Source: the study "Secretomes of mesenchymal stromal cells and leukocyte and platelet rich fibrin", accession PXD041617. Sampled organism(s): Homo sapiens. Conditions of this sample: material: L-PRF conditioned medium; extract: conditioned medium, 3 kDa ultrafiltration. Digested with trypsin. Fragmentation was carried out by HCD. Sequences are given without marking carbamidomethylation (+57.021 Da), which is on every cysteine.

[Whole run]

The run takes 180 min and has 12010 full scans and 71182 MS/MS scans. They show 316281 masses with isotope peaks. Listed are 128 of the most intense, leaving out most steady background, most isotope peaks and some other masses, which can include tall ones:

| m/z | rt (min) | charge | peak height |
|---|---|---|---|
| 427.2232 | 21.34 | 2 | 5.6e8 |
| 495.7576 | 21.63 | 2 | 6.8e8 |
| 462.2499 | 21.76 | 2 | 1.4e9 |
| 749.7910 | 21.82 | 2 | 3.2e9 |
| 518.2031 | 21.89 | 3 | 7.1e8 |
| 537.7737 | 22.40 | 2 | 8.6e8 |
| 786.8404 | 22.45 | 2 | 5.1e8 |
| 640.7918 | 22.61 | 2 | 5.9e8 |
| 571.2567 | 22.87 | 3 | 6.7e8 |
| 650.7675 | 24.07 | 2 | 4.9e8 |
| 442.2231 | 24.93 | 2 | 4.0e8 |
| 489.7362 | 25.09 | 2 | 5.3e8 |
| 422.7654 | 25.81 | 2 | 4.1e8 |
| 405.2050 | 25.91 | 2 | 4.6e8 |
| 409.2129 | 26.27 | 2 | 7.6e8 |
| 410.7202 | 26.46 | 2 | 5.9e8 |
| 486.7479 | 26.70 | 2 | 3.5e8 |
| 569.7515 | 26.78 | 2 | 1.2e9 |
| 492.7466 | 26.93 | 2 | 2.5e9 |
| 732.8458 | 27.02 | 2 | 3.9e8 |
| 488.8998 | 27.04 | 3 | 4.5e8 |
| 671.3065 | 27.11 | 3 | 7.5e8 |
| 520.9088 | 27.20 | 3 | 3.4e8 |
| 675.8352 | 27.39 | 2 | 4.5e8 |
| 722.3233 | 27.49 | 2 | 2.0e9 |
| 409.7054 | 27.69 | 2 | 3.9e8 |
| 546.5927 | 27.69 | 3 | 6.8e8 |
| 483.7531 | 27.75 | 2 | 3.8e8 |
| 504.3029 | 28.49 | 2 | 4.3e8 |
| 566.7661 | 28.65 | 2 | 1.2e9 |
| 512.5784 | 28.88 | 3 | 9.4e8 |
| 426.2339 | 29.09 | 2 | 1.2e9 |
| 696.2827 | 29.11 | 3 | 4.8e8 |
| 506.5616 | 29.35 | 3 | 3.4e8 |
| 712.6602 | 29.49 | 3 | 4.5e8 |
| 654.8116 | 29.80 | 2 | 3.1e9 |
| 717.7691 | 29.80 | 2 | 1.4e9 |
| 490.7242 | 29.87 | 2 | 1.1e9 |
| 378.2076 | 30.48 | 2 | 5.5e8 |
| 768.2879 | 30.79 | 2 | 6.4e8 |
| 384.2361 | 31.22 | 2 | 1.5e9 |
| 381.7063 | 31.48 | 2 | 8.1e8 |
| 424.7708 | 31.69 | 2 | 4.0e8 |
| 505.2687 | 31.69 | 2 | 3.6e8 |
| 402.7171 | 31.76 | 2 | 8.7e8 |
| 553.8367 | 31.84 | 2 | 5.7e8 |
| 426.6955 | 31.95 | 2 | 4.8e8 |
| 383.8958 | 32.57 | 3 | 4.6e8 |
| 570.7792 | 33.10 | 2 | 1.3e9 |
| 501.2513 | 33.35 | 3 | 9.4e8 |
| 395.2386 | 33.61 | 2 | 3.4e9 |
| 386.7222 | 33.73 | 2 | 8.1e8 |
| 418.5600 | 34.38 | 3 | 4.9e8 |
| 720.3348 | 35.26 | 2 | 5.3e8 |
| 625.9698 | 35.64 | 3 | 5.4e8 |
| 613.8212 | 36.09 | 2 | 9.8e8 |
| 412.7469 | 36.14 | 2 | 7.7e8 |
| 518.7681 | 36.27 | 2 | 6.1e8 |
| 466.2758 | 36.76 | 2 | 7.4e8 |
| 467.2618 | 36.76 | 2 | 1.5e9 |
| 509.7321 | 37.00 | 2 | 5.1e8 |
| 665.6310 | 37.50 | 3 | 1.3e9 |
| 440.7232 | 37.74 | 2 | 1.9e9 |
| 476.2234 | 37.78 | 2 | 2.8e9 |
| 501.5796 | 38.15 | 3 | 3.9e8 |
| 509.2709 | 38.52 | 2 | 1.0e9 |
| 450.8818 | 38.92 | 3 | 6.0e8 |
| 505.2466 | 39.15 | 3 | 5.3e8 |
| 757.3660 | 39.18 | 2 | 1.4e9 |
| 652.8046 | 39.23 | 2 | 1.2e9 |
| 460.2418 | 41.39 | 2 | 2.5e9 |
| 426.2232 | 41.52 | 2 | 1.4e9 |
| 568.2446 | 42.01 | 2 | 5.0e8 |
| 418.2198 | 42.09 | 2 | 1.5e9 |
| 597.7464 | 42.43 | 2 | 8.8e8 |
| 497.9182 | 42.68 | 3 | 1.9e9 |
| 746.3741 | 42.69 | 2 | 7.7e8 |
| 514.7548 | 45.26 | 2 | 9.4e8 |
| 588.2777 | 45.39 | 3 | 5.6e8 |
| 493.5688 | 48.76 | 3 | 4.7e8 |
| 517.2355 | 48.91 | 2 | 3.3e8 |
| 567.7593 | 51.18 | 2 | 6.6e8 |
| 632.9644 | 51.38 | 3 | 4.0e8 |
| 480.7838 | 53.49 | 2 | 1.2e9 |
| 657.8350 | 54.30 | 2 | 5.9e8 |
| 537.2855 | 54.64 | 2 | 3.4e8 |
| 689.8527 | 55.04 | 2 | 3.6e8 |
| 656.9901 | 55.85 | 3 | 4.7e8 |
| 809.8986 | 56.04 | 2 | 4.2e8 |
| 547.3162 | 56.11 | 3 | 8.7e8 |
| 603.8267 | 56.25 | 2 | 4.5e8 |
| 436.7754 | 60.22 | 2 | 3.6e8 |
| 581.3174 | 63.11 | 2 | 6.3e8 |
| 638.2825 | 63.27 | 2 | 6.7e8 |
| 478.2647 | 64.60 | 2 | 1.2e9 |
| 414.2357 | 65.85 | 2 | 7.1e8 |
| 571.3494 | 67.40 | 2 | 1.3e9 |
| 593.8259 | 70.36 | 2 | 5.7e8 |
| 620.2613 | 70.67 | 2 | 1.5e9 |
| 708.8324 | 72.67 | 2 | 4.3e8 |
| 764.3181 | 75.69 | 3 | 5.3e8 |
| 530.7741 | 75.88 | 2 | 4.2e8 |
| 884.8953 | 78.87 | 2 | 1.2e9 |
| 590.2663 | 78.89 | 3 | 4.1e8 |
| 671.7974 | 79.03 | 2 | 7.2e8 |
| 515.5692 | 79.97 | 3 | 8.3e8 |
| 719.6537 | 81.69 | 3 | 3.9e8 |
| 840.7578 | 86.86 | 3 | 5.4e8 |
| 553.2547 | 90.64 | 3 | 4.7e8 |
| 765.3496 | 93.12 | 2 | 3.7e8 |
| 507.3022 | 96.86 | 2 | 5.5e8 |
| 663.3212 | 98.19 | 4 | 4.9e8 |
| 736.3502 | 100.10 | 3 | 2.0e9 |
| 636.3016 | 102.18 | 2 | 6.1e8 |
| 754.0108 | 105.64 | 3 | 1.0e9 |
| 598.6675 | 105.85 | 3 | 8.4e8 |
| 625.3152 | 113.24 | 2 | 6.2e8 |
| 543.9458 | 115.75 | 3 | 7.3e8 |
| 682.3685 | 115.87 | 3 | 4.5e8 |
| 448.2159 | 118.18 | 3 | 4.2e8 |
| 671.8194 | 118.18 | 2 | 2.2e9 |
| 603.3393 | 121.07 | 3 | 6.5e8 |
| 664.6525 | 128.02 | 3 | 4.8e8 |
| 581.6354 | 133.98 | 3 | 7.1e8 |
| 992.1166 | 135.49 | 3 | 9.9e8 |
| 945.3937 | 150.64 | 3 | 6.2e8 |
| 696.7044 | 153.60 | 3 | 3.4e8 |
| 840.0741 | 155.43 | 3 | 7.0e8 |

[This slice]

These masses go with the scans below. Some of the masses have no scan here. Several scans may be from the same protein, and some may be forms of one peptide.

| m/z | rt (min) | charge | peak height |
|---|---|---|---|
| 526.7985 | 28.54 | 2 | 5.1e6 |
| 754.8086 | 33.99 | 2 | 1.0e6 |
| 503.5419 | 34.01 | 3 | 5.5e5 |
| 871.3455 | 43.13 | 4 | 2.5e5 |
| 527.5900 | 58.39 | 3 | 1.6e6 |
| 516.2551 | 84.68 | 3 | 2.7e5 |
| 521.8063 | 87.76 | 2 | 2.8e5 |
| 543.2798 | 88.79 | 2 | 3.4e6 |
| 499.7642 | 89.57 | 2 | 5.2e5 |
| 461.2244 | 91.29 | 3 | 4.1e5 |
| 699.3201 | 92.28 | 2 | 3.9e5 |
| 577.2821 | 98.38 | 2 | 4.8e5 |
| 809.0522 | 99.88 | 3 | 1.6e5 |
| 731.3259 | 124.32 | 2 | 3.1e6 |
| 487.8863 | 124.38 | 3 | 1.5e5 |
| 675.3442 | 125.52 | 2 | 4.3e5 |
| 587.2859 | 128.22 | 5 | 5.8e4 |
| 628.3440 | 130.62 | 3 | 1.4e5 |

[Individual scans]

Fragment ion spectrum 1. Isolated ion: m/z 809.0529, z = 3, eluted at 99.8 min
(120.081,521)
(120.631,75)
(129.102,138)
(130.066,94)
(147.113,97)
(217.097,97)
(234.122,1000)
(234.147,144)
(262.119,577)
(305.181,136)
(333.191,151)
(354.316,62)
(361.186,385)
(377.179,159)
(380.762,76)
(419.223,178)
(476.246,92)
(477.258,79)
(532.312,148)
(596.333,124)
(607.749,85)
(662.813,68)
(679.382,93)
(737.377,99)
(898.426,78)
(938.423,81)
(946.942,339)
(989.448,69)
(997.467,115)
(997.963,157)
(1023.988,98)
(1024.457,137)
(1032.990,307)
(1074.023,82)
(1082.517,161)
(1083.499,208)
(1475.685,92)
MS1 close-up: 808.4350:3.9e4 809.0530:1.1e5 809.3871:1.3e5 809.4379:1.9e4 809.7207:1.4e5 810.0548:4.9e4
Labelled peaks: y1 +K = 147.113, y2 +S = 234.147, y3 +A = 305.181, y4 +N = 419.223, y5 +I = 532.312, y6 +F = 679.382, y15++ = 898.426, y16++ +P = 946.942, y17++ +T = 997.467, y18++ +A = 1032.990, y19++ +V = 1082.517, b2 +NF = 262.119, b3 +V = 361.186, y1-H2O = 129.102, y18-H2O++ = 1023.988, y18-NH3++ = 1024.457, b16-H2O++ = 938.423, a2 = 234.122, a3 = 333.191, Imm-F = 120.081, y17++ isotope = 997.963
Plausible peptides:
#1 NFVATPDEQNRDLDMFINASK - very high
From: Attractin (ATRN, O75882)

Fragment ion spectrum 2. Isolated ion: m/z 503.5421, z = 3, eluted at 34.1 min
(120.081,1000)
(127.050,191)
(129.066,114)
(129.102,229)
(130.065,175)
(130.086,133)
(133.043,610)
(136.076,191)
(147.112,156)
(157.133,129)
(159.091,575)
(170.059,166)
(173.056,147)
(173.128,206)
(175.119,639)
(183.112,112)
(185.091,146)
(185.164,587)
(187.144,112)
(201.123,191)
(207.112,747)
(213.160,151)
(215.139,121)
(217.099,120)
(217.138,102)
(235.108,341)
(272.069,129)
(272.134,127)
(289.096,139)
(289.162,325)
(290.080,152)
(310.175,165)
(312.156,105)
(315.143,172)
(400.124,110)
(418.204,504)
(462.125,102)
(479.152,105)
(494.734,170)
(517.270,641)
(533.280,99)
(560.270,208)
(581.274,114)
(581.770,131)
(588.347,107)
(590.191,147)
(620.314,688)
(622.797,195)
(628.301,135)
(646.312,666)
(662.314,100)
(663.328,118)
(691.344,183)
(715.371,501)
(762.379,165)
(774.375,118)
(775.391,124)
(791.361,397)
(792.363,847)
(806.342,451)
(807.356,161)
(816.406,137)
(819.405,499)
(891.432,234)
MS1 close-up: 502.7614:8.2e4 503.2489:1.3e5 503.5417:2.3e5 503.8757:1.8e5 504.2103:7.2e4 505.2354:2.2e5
Labelled peaks: y1 +R = 175.119, y2 +N = 289.162, y3 +E = 418.204, y4 +V = 517.270, y5 +E = 646.312, y6 +C = 806.342, b2 +GD = 173.056, b4 +EC = 462.125, b5 +Q = 590.191, y2-NH3 = 272.134, y5-H2O = 628.301, y5-NH3++ = 315.143, Imm-C(cam) = 133.043
Plausible peptides:
#1 GDECQLCEVENR - very high
From: Attractin (ATRN, O75882)

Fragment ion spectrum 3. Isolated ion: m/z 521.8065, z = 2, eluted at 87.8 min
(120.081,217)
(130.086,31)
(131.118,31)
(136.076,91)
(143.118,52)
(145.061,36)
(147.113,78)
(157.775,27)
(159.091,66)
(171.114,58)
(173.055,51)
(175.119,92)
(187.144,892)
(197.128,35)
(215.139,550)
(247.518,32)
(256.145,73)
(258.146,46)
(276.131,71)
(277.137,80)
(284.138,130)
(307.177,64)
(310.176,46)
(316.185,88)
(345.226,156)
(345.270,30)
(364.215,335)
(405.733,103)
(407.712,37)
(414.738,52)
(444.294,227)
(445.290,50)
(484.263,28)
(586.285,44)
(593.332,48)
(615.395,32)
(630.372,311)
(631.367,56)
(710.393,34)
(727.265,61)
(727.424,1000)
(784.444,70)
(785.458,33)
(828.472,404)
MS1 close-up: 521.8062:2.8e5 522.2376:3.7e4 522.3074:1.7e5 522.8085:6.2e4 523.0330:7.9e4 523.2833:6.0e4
Labelled peaks: y1 +R = 175.119, y3 +GL = 345.226, y4 +V = 444.294, y5 +W = 630.372, y6 +P = 727.424, y6++ = 364.215, y7 +T = 828.472, y7++ = 414.738, b2 +TL = 215.139, b3 +T = 316.185, y5-NH3++ = 307.177, y6-NH3 = 710.393, y7-H2O++ = 405.733, b2-H2O = 197.128, a2 = 187.144, internal GL-CO = 143.118, internal GL = 171.114, internal PW-CO = 256.145, internal PW = 284.138, Imm-W = 159.091
Plausible peptides:
#1 TLTPWVGLR - very high
From: Attractin (ATRN, O75882)

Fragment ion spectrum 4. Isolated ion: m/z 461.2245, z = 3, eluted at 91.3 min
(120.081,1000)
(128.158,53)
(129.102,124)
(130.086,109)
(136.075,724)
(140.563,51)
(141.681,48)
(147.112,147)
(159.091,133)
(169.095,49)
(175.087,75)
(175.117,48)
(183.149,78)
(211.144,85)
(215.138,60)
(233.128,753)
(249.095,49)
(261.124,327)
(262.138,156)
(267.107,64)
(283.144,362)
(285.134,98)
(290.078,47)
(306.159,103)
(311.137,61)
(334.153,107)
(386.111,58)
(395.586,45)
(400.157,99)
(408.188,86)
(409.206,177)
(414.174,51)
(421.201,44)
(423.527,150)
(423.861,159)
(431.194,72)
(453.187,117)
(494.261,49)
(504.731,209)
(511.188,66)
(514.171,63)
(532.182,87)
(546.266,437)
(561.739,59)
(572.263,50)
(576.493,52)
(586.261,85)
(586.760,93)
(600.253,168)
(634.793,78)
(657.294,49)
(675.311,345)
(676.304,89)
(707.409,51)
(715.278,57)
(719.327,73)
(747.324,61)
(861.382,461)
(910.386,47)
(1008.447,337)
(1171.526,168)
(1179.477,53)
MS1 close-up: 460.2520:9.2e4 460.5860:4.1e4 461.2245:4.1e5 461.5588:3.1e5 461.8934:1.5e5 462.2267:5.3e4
Labelled peaks: y1 +K = 147.112, y2 +D = 262.138, y3 +F = 409.206, y4 +H = 546.266, y5 +E = 675.311, y6 +W = 861.382, y6++ = 431.194, y7 +F = 1008.447, y7++ = 504.731, y8 +Y = 1171.526, y8++ = 586.261, y9++ +P = 634.793, y9+++ = 423.527, b2 +LP = 211.144, y1-H2O = 129.102, y1-NH3 = 130.086, y5-H2O = 657.294, a2 = 183.149, internal PY-CO = 233.128, internal PY = 261.124, internal EH = 267.107, internal YF-CO = 283.144, internal HF = 285.134, internal FW-CO = 306.159, internal YF = 311.137, internal FW = 334.153, internal HFD = 400.157, internal PYF = 408.188, internal EHF = 414.174, internal WEH = 453.187, internal FWEH = 600.253, Imm-F = 120.081, Imm-Y = 136.075, Imm-W = 159.091, y9+++ isotope = 423.861, y8++ isotope = 586.760
Plausible peptides:
#1 LPYFWEHFDK - very high
From: Elongation factor 1-gamma (EEF1G, P26641)

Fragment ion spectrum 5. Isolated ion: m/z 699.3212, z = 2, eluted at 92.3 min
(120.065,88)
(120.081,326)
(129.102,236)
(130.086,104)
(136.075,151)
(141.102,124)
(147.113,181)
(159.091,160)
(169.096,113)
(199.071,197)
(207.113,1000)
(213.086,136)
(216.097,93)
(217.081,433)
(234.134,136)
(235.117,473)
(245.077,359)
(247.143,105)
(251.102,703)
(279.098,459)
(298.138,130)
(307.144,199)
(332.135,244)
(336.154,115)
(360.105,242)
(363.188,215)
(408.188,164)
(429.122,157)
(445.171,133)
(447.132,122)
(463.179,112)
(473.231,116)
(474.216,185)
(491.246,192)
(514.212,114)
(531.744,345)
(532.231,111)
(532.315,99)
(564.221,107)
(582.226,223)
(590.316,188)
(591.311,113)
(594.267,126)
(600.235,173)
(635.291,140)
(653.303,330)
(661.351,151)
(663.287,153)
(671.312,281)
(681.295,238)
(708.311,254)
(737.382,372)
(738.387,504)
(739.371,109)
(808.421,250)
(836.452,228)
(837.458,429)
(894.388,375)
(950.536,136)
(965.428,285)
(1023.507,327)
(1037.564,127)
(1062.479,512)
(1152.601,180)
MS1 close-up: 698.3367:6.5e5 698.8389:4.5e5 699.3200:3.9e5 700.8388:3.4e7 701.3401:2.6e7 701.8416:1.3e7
Labelled peaks: y1 +K = 147.113, y2 +C = 307.144, y3 +T = 408.188, y4 +W = 594.267, y5 +N = 708.311, y6 +W = 894.388, y7 +A = 965.428, y8 +P = 1062.479, y8++ = 531.744, b3 +SFT = 336.154, y1-H2O = 129.102, y1-NH3 = 130.086, y7-H2O++ = 474.216, a2 = 207.113, Imm-F = 120.081, Imm-W = 159.091
Plausible peptides:
#1 SFTPAWNWTCK - very high
From: Apoptosis-associated speck-like protein containing a CARD (PYCARD, Q9ULZ3)

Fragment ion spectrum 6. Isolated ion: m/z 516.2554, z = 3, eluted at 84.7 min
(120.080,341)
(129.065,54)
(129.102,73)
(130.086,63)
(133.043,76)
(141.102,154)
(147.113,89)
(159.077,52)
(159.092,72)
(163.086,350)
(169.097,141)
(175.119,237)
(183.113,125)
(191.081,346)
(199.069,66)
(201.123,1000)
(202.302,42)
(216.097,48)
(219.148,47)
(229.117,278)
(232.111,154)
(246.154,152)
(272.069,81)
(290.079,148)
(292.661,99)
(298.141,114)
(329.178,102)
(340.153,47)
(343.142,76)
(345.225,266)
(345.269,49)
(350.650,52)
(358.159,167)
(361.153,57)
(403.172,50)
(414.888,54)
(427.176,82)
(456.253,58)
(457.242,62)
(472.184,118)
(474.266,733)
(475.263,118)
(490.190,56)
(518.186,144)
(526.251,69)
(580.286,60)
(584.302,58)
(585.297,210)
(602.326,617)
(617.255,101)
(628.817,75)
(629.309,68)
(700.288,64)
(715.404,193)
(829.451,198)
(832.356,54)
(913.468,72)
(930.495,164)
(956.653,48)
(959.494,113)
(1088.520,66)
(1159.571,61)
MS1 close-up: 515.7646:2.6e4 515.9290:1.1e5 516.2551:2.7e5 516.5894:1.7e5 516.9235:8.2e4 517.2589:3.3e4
Labelled peaks: y1 +R = 175.119, y2 +A = 246.154, y3 +V = 345.225, y4 +E = 474.266, y5 +Q = 602.326, y6 +L = 715.404, y7 +N = 829.451, y8 +T = 930.495, b2 +DL = 229.117, b3 +E = 358.159, b4 +C = 518.186, b5 +V = 617.255, b7 +TN = 832.356, y4-H2O = 456.253, y4-NH3 = 457.242, y5-H2O = 584.302, y5-NH3 = 585.297, y5-H2O++ = 292.661, y8-NH3 = 913.468, b3-H2O = 340.153, b6-H2O = 700.288, a2 = 201.123, a4 = 490.190, internal TN = 216.097, internal EC-H2O = 272.069, internal EC = 290.079, internal TNL = 329.178, internal CVT-H2O = 343.142, internal CVT = 361.153, Imm-C(cam) = 133.043
Plausible peptides:
#1 DLECVTNLQEVAR - very high
From: Lysosomal protective protein (CTSA, P10619)

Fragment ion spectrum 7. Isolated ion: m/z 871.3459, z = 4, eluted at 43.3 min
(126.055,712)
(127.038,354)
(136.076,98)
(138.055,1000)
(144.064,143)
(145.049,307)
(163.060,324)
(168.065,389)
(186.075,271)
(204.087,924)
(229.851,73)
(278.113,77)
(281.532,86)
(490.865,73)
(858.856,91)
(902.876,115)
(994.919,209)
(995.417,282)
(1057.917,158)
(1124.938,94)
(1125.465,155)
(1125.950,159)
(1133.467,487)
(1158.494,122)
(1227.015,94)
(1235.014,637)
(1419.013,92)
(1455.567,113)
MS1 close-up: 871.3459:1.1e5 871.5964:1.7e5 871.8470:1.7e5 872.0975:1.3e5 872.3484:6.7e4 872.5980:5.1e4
Labelled peaks: nothing assigned
Plausible peptides: no reliable match

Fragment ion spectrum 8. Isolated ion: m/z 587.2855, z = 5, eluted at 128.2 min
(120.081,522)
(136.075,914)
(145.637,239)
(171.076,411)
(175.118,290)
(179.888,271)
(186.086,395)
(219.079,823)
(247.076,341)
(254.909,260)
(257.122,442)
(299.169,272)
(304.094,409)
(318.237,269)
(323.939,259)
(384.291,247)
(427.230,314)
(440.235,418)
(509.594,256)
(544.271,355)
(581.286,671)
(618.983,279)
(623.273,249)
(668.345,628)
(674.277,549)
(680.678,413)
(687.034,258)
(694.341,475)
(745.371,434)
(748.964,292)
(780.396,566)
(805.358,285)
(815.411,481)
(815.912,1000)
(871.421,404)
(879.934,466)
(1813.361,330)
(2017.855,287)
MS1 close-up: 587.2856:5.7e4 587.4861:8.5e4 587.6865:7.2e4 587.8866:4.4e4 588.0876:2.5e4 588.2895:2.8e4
Labelled peaks: y1 +R = 175.118, y3 +QH = 440.235, y5 +ID = 668.345, y6 +F = 815.411, y11++ = 694.341, y13++ +AT = 780.396, y14++ +A = 815.912, y14+++ = 544.271, y15++ +Q = 879.934, b2 +DM = 247.076, b3 +G = 304.094, b6 +LQE = 674.277, y15-NH3++ = 871.421, a2 = 219.079, internal GQ = 186.086, internal AGQ = 257.122, internal GLQ = 299.169, internal GQLQ = 427.230, Imm-F = 120.081
Plausible peptides:
#1 DMGLQEMAGQLQAATHQGLHFIDQHR - high
From: a variant or close relative of Apoptosis-associated speck-like protein containing a CARD (PYCARD, Q9ULZ3)

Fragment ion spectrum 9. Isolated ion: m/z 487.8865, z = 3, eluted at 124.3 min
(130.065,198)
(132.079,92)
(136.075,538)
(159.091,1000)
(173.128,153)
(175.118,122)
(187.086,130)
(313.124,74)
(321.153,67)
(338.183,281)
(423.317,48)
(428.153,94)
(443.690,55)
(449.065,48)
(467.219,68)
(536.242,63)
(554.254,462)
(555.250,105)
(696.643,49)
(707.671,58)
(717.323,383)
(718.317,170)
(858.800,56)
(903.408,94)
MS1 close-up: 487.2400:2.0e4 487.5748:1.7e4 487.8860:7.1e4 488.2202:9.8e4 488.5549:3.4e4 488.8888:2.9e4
Labelled peaks: y1 +R = 175.118, y2 +Y = 338.183, y3 +E = 467.219, y4 +S = 554.254, y5 +Y = 717.323, y6 +W = 903.408, y2-NH3 = 321.153, y4-H2O = 536.242, y6-NH3++ = 443.690, b4-H2O = 428.153, Imm-Y = 136.075, Imm-W = 159.091
Plausible peptides:
#1 DGWSLWYSEYR - very high
From: Elongation factor 1-gamma (EEF1G, P26641)

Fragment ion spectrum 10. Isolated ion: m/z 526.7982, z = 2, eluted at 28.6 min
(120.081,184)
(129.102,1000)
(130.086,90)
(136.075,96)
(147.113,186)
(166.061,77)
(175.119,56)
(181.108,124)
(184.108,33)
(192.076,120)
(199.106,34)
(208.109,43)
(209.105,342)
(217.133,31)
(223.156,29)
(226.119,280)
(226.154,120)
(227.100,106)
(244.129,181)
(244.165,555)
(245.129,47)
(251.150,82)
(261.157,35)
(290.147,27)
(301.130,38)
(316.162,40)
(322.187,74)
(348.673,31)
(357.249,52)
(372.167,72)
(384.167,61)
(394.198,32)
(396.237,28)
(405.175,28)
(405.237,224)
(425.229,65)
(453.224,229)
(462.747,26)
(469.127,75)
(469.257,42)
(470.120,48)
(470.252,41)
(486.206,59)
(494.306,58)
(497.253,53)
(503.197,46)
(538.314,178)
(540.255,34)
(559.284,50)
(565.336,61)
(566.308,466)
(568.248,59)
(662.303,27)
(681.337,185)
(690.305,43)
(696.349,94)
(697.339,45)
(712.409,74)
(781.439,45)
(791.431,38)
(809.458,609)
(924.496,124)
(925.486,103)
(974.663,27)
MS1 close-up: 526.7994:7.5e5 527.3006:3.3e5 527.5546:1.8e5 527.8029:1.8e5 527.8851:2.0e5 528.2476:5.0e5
Labelled peaks: y1 +K = 147.113, y2 +P = 244.165, y3 +L = 357.249, y4 +H = 494.306, y5 +A = 565.336, y6 +F = 712.409, y7 +P = 809.458, y7++ = 405.237, y8 +D = 924.496, y8++ = 462.747, b2 +KD = 244.129, b5 +PFA = 559.284, b6 +H = 696.349, b6++ = 348.673, y1-H2O = 129.102, y1-NH3 = 130.086, y2-H2O = 226.154, b2-H2O = 226.119, b2-NH3 = 227.100, b7-H2O = 791.431, internal PFA = 316.162, internal AHL = 322.187, internal PFAH = 453.224, internal FAHL = 469.257, internal PFAHL = 566.308, Imm-F = 120.081
Plausible peptides:
#1 KDPFAHLPK - very high
From: Elongation factor 1-gamma (EEF1G, P26641)

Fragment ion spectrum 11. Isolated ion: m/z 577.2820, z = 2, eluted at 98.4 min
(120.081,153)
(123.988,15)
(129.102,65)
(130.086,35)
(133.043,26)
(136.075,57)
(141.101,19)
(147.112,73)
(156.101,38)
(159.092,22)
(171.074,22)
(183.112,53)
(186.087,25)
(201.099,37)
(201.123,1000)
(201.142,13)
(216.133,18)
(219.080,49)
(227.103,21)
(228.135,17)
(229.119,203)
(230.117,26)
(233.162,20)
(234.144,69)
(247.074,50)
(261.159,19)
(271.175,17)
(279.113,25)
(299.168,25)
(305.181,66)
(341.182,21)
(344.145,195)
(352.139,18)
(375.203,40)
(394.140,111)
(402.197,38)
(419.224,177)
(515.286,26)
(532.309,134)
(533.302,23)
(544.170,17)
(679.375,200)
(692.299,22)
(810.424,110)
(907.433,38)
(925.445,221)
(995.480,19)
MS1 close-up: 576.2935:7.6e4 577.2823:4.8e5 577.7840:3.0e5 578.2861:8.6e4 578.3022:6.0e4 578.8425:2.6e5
Relative to scan 1, this peptide measures about 1271.59 Da lighter. Recurring here: that scan's y1, y2, y3, y4, y5 and y6.
Labelled peaks: y1 +K = 147.112, y2 +S = 234.144, y3 +A = 305.181, y4 +N = 419.224, y5 +I = 532.309, y6 +F = 679.375, y7 +M = 810.424, y8 +D = 925.445, b2 +DL = 229.119, b3 +D = 344.145, y1-H2O = 129.102, y1-NH3 = 130.086, y2-H2O = 216.133, y4-NH3 = 402.197, y5-NH3 = 515.286, y8-H2O = 907.433, a2 = 201.123, internal NA = 186.087, internal DM-CO = 219.080, internal IN = 228.135, internal FI-CO = 233.162, internal DM = 247.074, internal FI = 261.159, internal MF = 279.113, internal FIN = 375.203, internal DMF = 394.140, Imm-F = 120.081
Plausible peptides:
#1 DLDMFINASK - very high
From: Attractin (ATRN, O75882)

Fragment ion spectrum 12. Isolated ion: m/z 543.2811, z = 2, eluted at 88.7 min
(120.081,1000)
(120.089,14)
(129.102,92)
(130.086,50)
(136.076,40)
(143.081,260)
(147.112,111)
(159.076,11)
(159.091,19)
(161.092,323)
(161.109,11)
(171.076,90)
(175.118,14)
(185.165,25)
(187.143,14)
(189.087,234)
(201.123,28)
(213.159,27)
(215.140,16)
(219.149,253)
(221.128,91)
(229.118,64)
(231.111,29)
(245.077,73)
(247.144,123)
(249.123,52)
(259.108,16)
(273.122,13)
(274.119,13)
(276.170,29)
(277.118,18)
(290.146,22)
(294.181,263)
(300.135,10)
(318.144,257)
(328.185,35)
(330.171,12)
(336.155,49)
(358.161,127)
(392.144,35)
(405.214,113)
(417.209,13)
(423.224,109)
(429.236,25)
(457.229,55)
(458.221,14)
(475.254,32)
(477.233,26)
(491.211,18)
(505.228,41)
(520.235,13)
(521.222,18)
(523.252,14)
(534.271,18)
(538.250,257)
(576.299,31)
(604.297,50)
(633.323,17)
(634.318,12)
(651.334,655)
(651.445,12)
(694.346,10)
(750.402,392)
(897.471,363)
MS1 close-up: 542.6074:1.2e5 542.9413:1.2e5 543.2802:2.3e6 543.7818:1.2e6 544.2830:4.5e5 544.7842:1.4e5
Labelled peaks: y1 +K = 147.112, y2 +F = 294.181, y3 +E = 423.224, y4 +D = 538.250, y5 +L = 651.334, y6 +V = 750.402, y7 +F = 897.471, b2 +ST = 189.087, b3 +F = 336.155, y1-H2O = 129.102, y1-NH3 = 130.086, y2-H2O = 276.170, y3-H2O = 405.214, y4-H2O = 520.235, y4-NH3 = 521.222, y5-H2O = 633.323, b2-H2O = 171.076, b3-H2O = 318.144, b4-H2O = 417.209, a2 = 161.092, precursor-H2O++ = 534.271, internal VL-CO = 185.165, internal LD-CO = 201.123, internal VL = 213.159, internal FV-CO = 219.149, internal TF-CO = 221.128, internal LD = 229.118, internal TF-H2O = 231.111, internal DE = 245.077, internal FV = 247.144, internal TF = 249.123, internal EF-H2O = 259.108, internal EF = 277.118, internal VLD = 328.185, internal LDE = 358.161, internal DEF = 392.144, internal VLDE = 457.229, internal FVLD = 475.254, internal LDEF = 505.228, Imm-F = 120.081
Plausible peptides:
#1 STFVLDEFK - very high
From: Elongation factor 1-gamma (EEF1G, P26641)

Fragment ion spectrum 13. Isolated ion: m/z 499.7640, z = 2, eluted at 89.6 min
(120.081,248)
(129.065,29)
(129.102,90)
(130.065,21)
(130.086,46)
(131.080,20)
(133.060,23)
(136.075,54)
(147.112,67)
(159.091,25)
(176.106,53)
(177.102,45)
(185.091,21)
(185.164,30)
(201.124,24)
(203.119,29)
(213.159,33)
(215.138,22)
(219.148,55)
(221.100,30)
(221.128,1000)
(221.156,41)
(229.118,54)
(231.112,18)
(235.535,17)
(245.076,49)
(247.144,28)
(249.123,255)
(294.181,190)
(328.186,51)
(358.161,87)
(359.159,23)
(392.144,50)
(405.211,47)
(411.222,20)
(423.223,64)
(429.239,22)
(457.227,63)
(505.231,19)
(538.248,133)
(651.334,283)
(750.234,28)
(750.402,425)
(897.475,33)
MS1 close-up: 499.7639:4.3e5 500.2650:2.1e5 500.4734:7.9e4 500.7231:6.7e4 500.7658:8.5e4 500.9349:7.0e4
Relative to scan 12, the neutral mass is about 87.03 Da lighter. Recurring here: scan 12's y1, y2, y3, y4, y5, y6 and y7. Moved by the same mass: scan 12's b3 to 249.123 (b2 here).
Labelled peaks: y1 +K = 147.112, y2 +F = 294.181, y3 +E = 423.223, y4 +D = 538.248, y5 +L = 651.334, y6 +V = 750.402, y7 +F = 897.475, b2 +TF = 249.123, y1-H2O = 129.102, y1-NH3 = 130.086, y3-H2O = 405.211, b2-H2O = 231.112, a2 = 221.128, internal VL-CO = 185.164, internal LD-CO = 201.124, internal VL = 213.159, internal FV-CO = 219.148, internal LD = 229.118, internal DE = 245.076, internal FV = 247.144, internal VLD = 328.186, internal LDE = 358.161, internal DEF = 392.144, internal VLDE = 457.227, internal LDEF = 505.231, Imm-F = 120.081
Plausible peptides:
#1 TFVLDEFK - very high
From: Elongation factor 1-gamma (EEF1G, P26641)

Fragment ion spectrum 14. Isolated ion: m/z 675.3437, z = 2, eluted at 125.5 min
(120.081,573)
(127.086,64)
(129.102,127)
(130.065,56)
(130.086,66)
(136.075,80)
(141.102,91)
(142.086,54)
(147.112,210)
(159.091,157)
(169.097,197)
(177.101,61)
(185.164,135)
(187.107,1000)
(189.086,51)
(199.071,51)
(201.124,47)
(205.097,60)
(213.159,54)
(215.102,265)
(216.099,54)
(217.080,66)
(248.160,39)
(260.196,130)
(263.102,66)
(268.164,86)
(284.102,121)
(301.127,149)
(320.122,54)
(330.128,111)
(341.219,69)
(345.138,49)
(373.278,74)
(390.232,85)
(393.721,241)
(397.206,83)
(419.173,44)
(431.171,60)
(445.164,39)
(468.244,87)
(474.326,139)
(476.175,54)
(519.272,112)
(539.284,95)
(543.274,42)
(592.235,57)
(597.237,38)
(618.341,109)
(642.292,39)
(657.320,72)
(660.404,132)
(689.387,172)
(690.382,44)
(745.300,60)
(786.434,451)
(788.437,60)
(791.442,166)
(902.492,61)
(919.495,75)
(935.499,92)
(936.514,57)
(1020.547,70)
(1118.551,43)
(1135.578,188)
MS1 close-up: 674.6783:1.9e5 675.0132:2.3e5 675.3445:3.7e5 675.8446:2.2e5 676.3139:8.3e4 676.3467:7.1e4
Labelled peaks: y1 +K = 147.112, y2 +L = 260.196, y3 +I = 373.278, y4 +T = 474.326, y5 +W = 660.404, y6 +M = 791.442, y7 +Q = 919.495, y8 +T = 1020.547, y9 +D = 1135.578, b2 +DV = 215.102, b3 +D = 330.128, b4 +T = 431.171, y1-H2O = 129.102, y1-NH3 = 130.086, y9-NH3 = 1118.551, a2 = 187.107, internal DTQ = 345.138, internal MWT = 419.173, internal DTQM = 476.175, Imm-W = 159.091
Plausible peptides:
#1 DVDTQMWTILK - very high
From: Attractin (ATRN, O75882)

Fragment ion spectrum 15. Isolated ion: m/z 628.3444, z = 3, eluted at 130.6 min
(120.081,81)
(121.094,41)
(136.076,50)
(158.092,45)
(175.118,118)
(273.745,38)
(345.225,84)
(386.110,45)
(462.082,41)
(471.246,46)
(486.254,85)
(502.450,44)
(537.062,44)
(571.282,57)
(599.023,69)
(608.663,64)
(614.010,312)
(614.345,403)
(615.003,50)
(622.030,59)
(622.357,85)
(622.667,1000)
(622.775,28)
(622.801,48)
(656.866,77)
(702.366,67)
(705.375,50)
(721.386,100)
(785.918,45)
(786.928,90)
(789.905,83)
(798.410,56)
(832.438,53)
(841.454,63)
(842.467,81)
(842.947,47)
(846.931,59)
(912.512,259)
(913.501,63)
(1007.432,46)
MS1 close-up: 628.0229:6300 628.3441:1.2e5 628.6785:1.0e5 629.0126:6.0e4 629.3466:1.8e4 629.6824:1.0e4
Labelled peaks: y1 +R = 175.118, y3 +GL = 345.225, y6 +VEE = 702.366, y8 +PL = 912.512, y11++ +MLR = 656.866, y12++ +E = 721.386, y13++ +E = 785.918, y14++ +L = 842.467, b4 = 571.282, b7++ +MLR = 486.254, b11++ = 705.375, b13++ +EG = 798.410, y1-NH3 = 158.092, b13-NH3++ = 789.905, precursor-NH3+++ = 622.667, internal LVEE = 471.246
Plausible peptides:
#1 (carb)-RLEEMLRPLVEEGLR - moderate
From: Delta-aminolevulinic acid dehydratase (ALAD, P13716), if the peptide is right

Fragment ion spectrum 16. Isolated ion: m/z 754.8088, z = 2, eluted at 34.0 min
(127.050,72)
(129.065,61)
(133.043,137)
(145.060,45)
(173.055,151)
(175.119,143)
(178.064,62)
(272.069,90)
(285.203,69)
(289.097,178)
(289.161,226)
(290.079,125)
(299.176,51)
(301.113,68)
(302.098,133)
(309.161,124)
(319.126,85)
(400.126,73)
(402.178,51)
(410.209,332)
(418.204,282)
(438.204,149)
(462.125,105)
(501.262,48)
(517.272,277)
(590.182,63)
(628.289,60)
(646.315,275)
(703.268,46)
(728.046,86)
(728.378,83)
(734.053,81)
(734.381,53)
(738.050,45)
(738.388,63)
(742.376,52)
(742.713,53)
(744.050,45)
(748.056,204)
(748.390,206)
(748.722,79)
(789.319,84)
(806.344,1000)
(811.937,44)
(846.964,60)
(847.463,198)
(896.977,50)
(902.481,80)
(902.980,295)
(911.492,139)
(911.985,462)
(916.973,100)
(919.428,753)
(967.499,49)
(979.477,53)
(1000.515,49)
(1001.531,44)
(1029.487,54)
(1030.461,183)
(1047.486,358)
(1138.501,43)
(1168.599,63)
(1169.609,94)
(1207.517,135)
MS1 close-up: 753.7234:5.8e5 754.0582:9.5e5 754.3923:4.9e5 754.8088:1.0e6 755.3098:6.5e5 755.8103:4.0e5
The same neutral mass as scan 2, in a different charge state and at about the same time. Recurring here: scan 2's b4, b5, y1, y2, y3, y4, y5 and y6.
Labelled peaks: y1 +R = 175.119, y2 +N = 289.161, y3 +E = 418.204, y4 +V = 517.272, y5 +E = 646.315, y6 +C = 806.344, y7 +L = 919.428, y8 +Q = 1047.486, y9 +C = 1207.517, b2 +GD = 173.055, b3 +E = 302.098, b4 +C = 462.125, b5 +Q = 590.182, b6 +L = 703.268, y6-NH3 = 789.319, y8-NH3 = 1030.461, a2 = 145.060, internal EC-H2O = 272.069, internal CQ = 289.097, internal EC = 290.079, internal CQL = 402.178, Imm-C(cam) = 133.043
Plausible peptides:
#1 GDECQLCEVENR - very high
From: Attractin (ATRN, O75882)

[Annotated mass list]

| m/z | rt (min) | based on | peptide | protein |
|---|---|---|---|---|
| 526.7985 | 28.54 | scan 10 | KDPFAHLPK | EEF1G |
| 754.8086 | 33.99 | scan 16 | GDECQLCEVENR | ATRN |
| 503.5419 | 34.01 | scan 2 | GDECQLCEVENR | ATRN |
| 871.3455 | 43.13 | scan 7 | unknown | - |
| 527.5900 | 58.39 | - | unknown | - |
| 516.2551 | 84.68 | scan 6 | DLECVTNLQEVAR | CTSA |
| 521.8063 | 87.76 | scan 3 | TLTPWVGLR | ATRN |
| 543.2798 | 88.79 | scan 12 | STFVLDEFK | EEF1G |
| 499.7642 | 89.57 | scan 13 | TFVLDEFK | EEF1G |
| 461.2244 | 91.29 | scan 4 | LPYFWEHFDK | EEF1G |
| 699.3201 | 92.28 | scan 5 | SFTPAWNWTCK | PYCARD |
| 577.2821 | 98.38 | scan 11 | DLDMFINASK | ATRN |
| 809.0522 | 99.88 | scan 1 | NFVATPDEQNRDLDMFINASK | ATRN |
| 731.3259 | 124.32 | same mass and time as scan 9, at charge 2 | DGWSLWYSEYR | EEF1G |
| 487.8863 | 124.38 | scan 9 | DGWSLWYSEYR | EEF1G |
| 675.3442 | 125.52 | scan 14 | DVDTQMWTILK | ATRN |
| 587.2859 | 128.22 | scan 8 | DMGLQEMAGQLQAATHQGLHFIDQHR | a variant or close relative of PYCARD |
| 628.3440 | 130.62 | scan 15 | (carb)-RLEEMLRPLVEEGLR (uncertain) | ALAD, if the peptide is right |

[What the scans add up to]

- Scans 1, 2, 3, 11, 14 and 16: 5 peptides of Attractin (ATRN, O75882). These scans cover residues 538-548, 852-860, 1134-1145 and 1181-1201 of its 1429 residues.
- Scans 4, 9, 10, 12 and 13: 5 peptides of Elongation factor 1-gamma (EEF1G, P26641). These scans cover residues 277-294 and 307-327 of its 437 residues.
- Scans 5 and 8: 2 peptides of Apoptosis-associated speck-like protein containing a CARD (PYCARD, Q9ULZ3) or of its close relatives.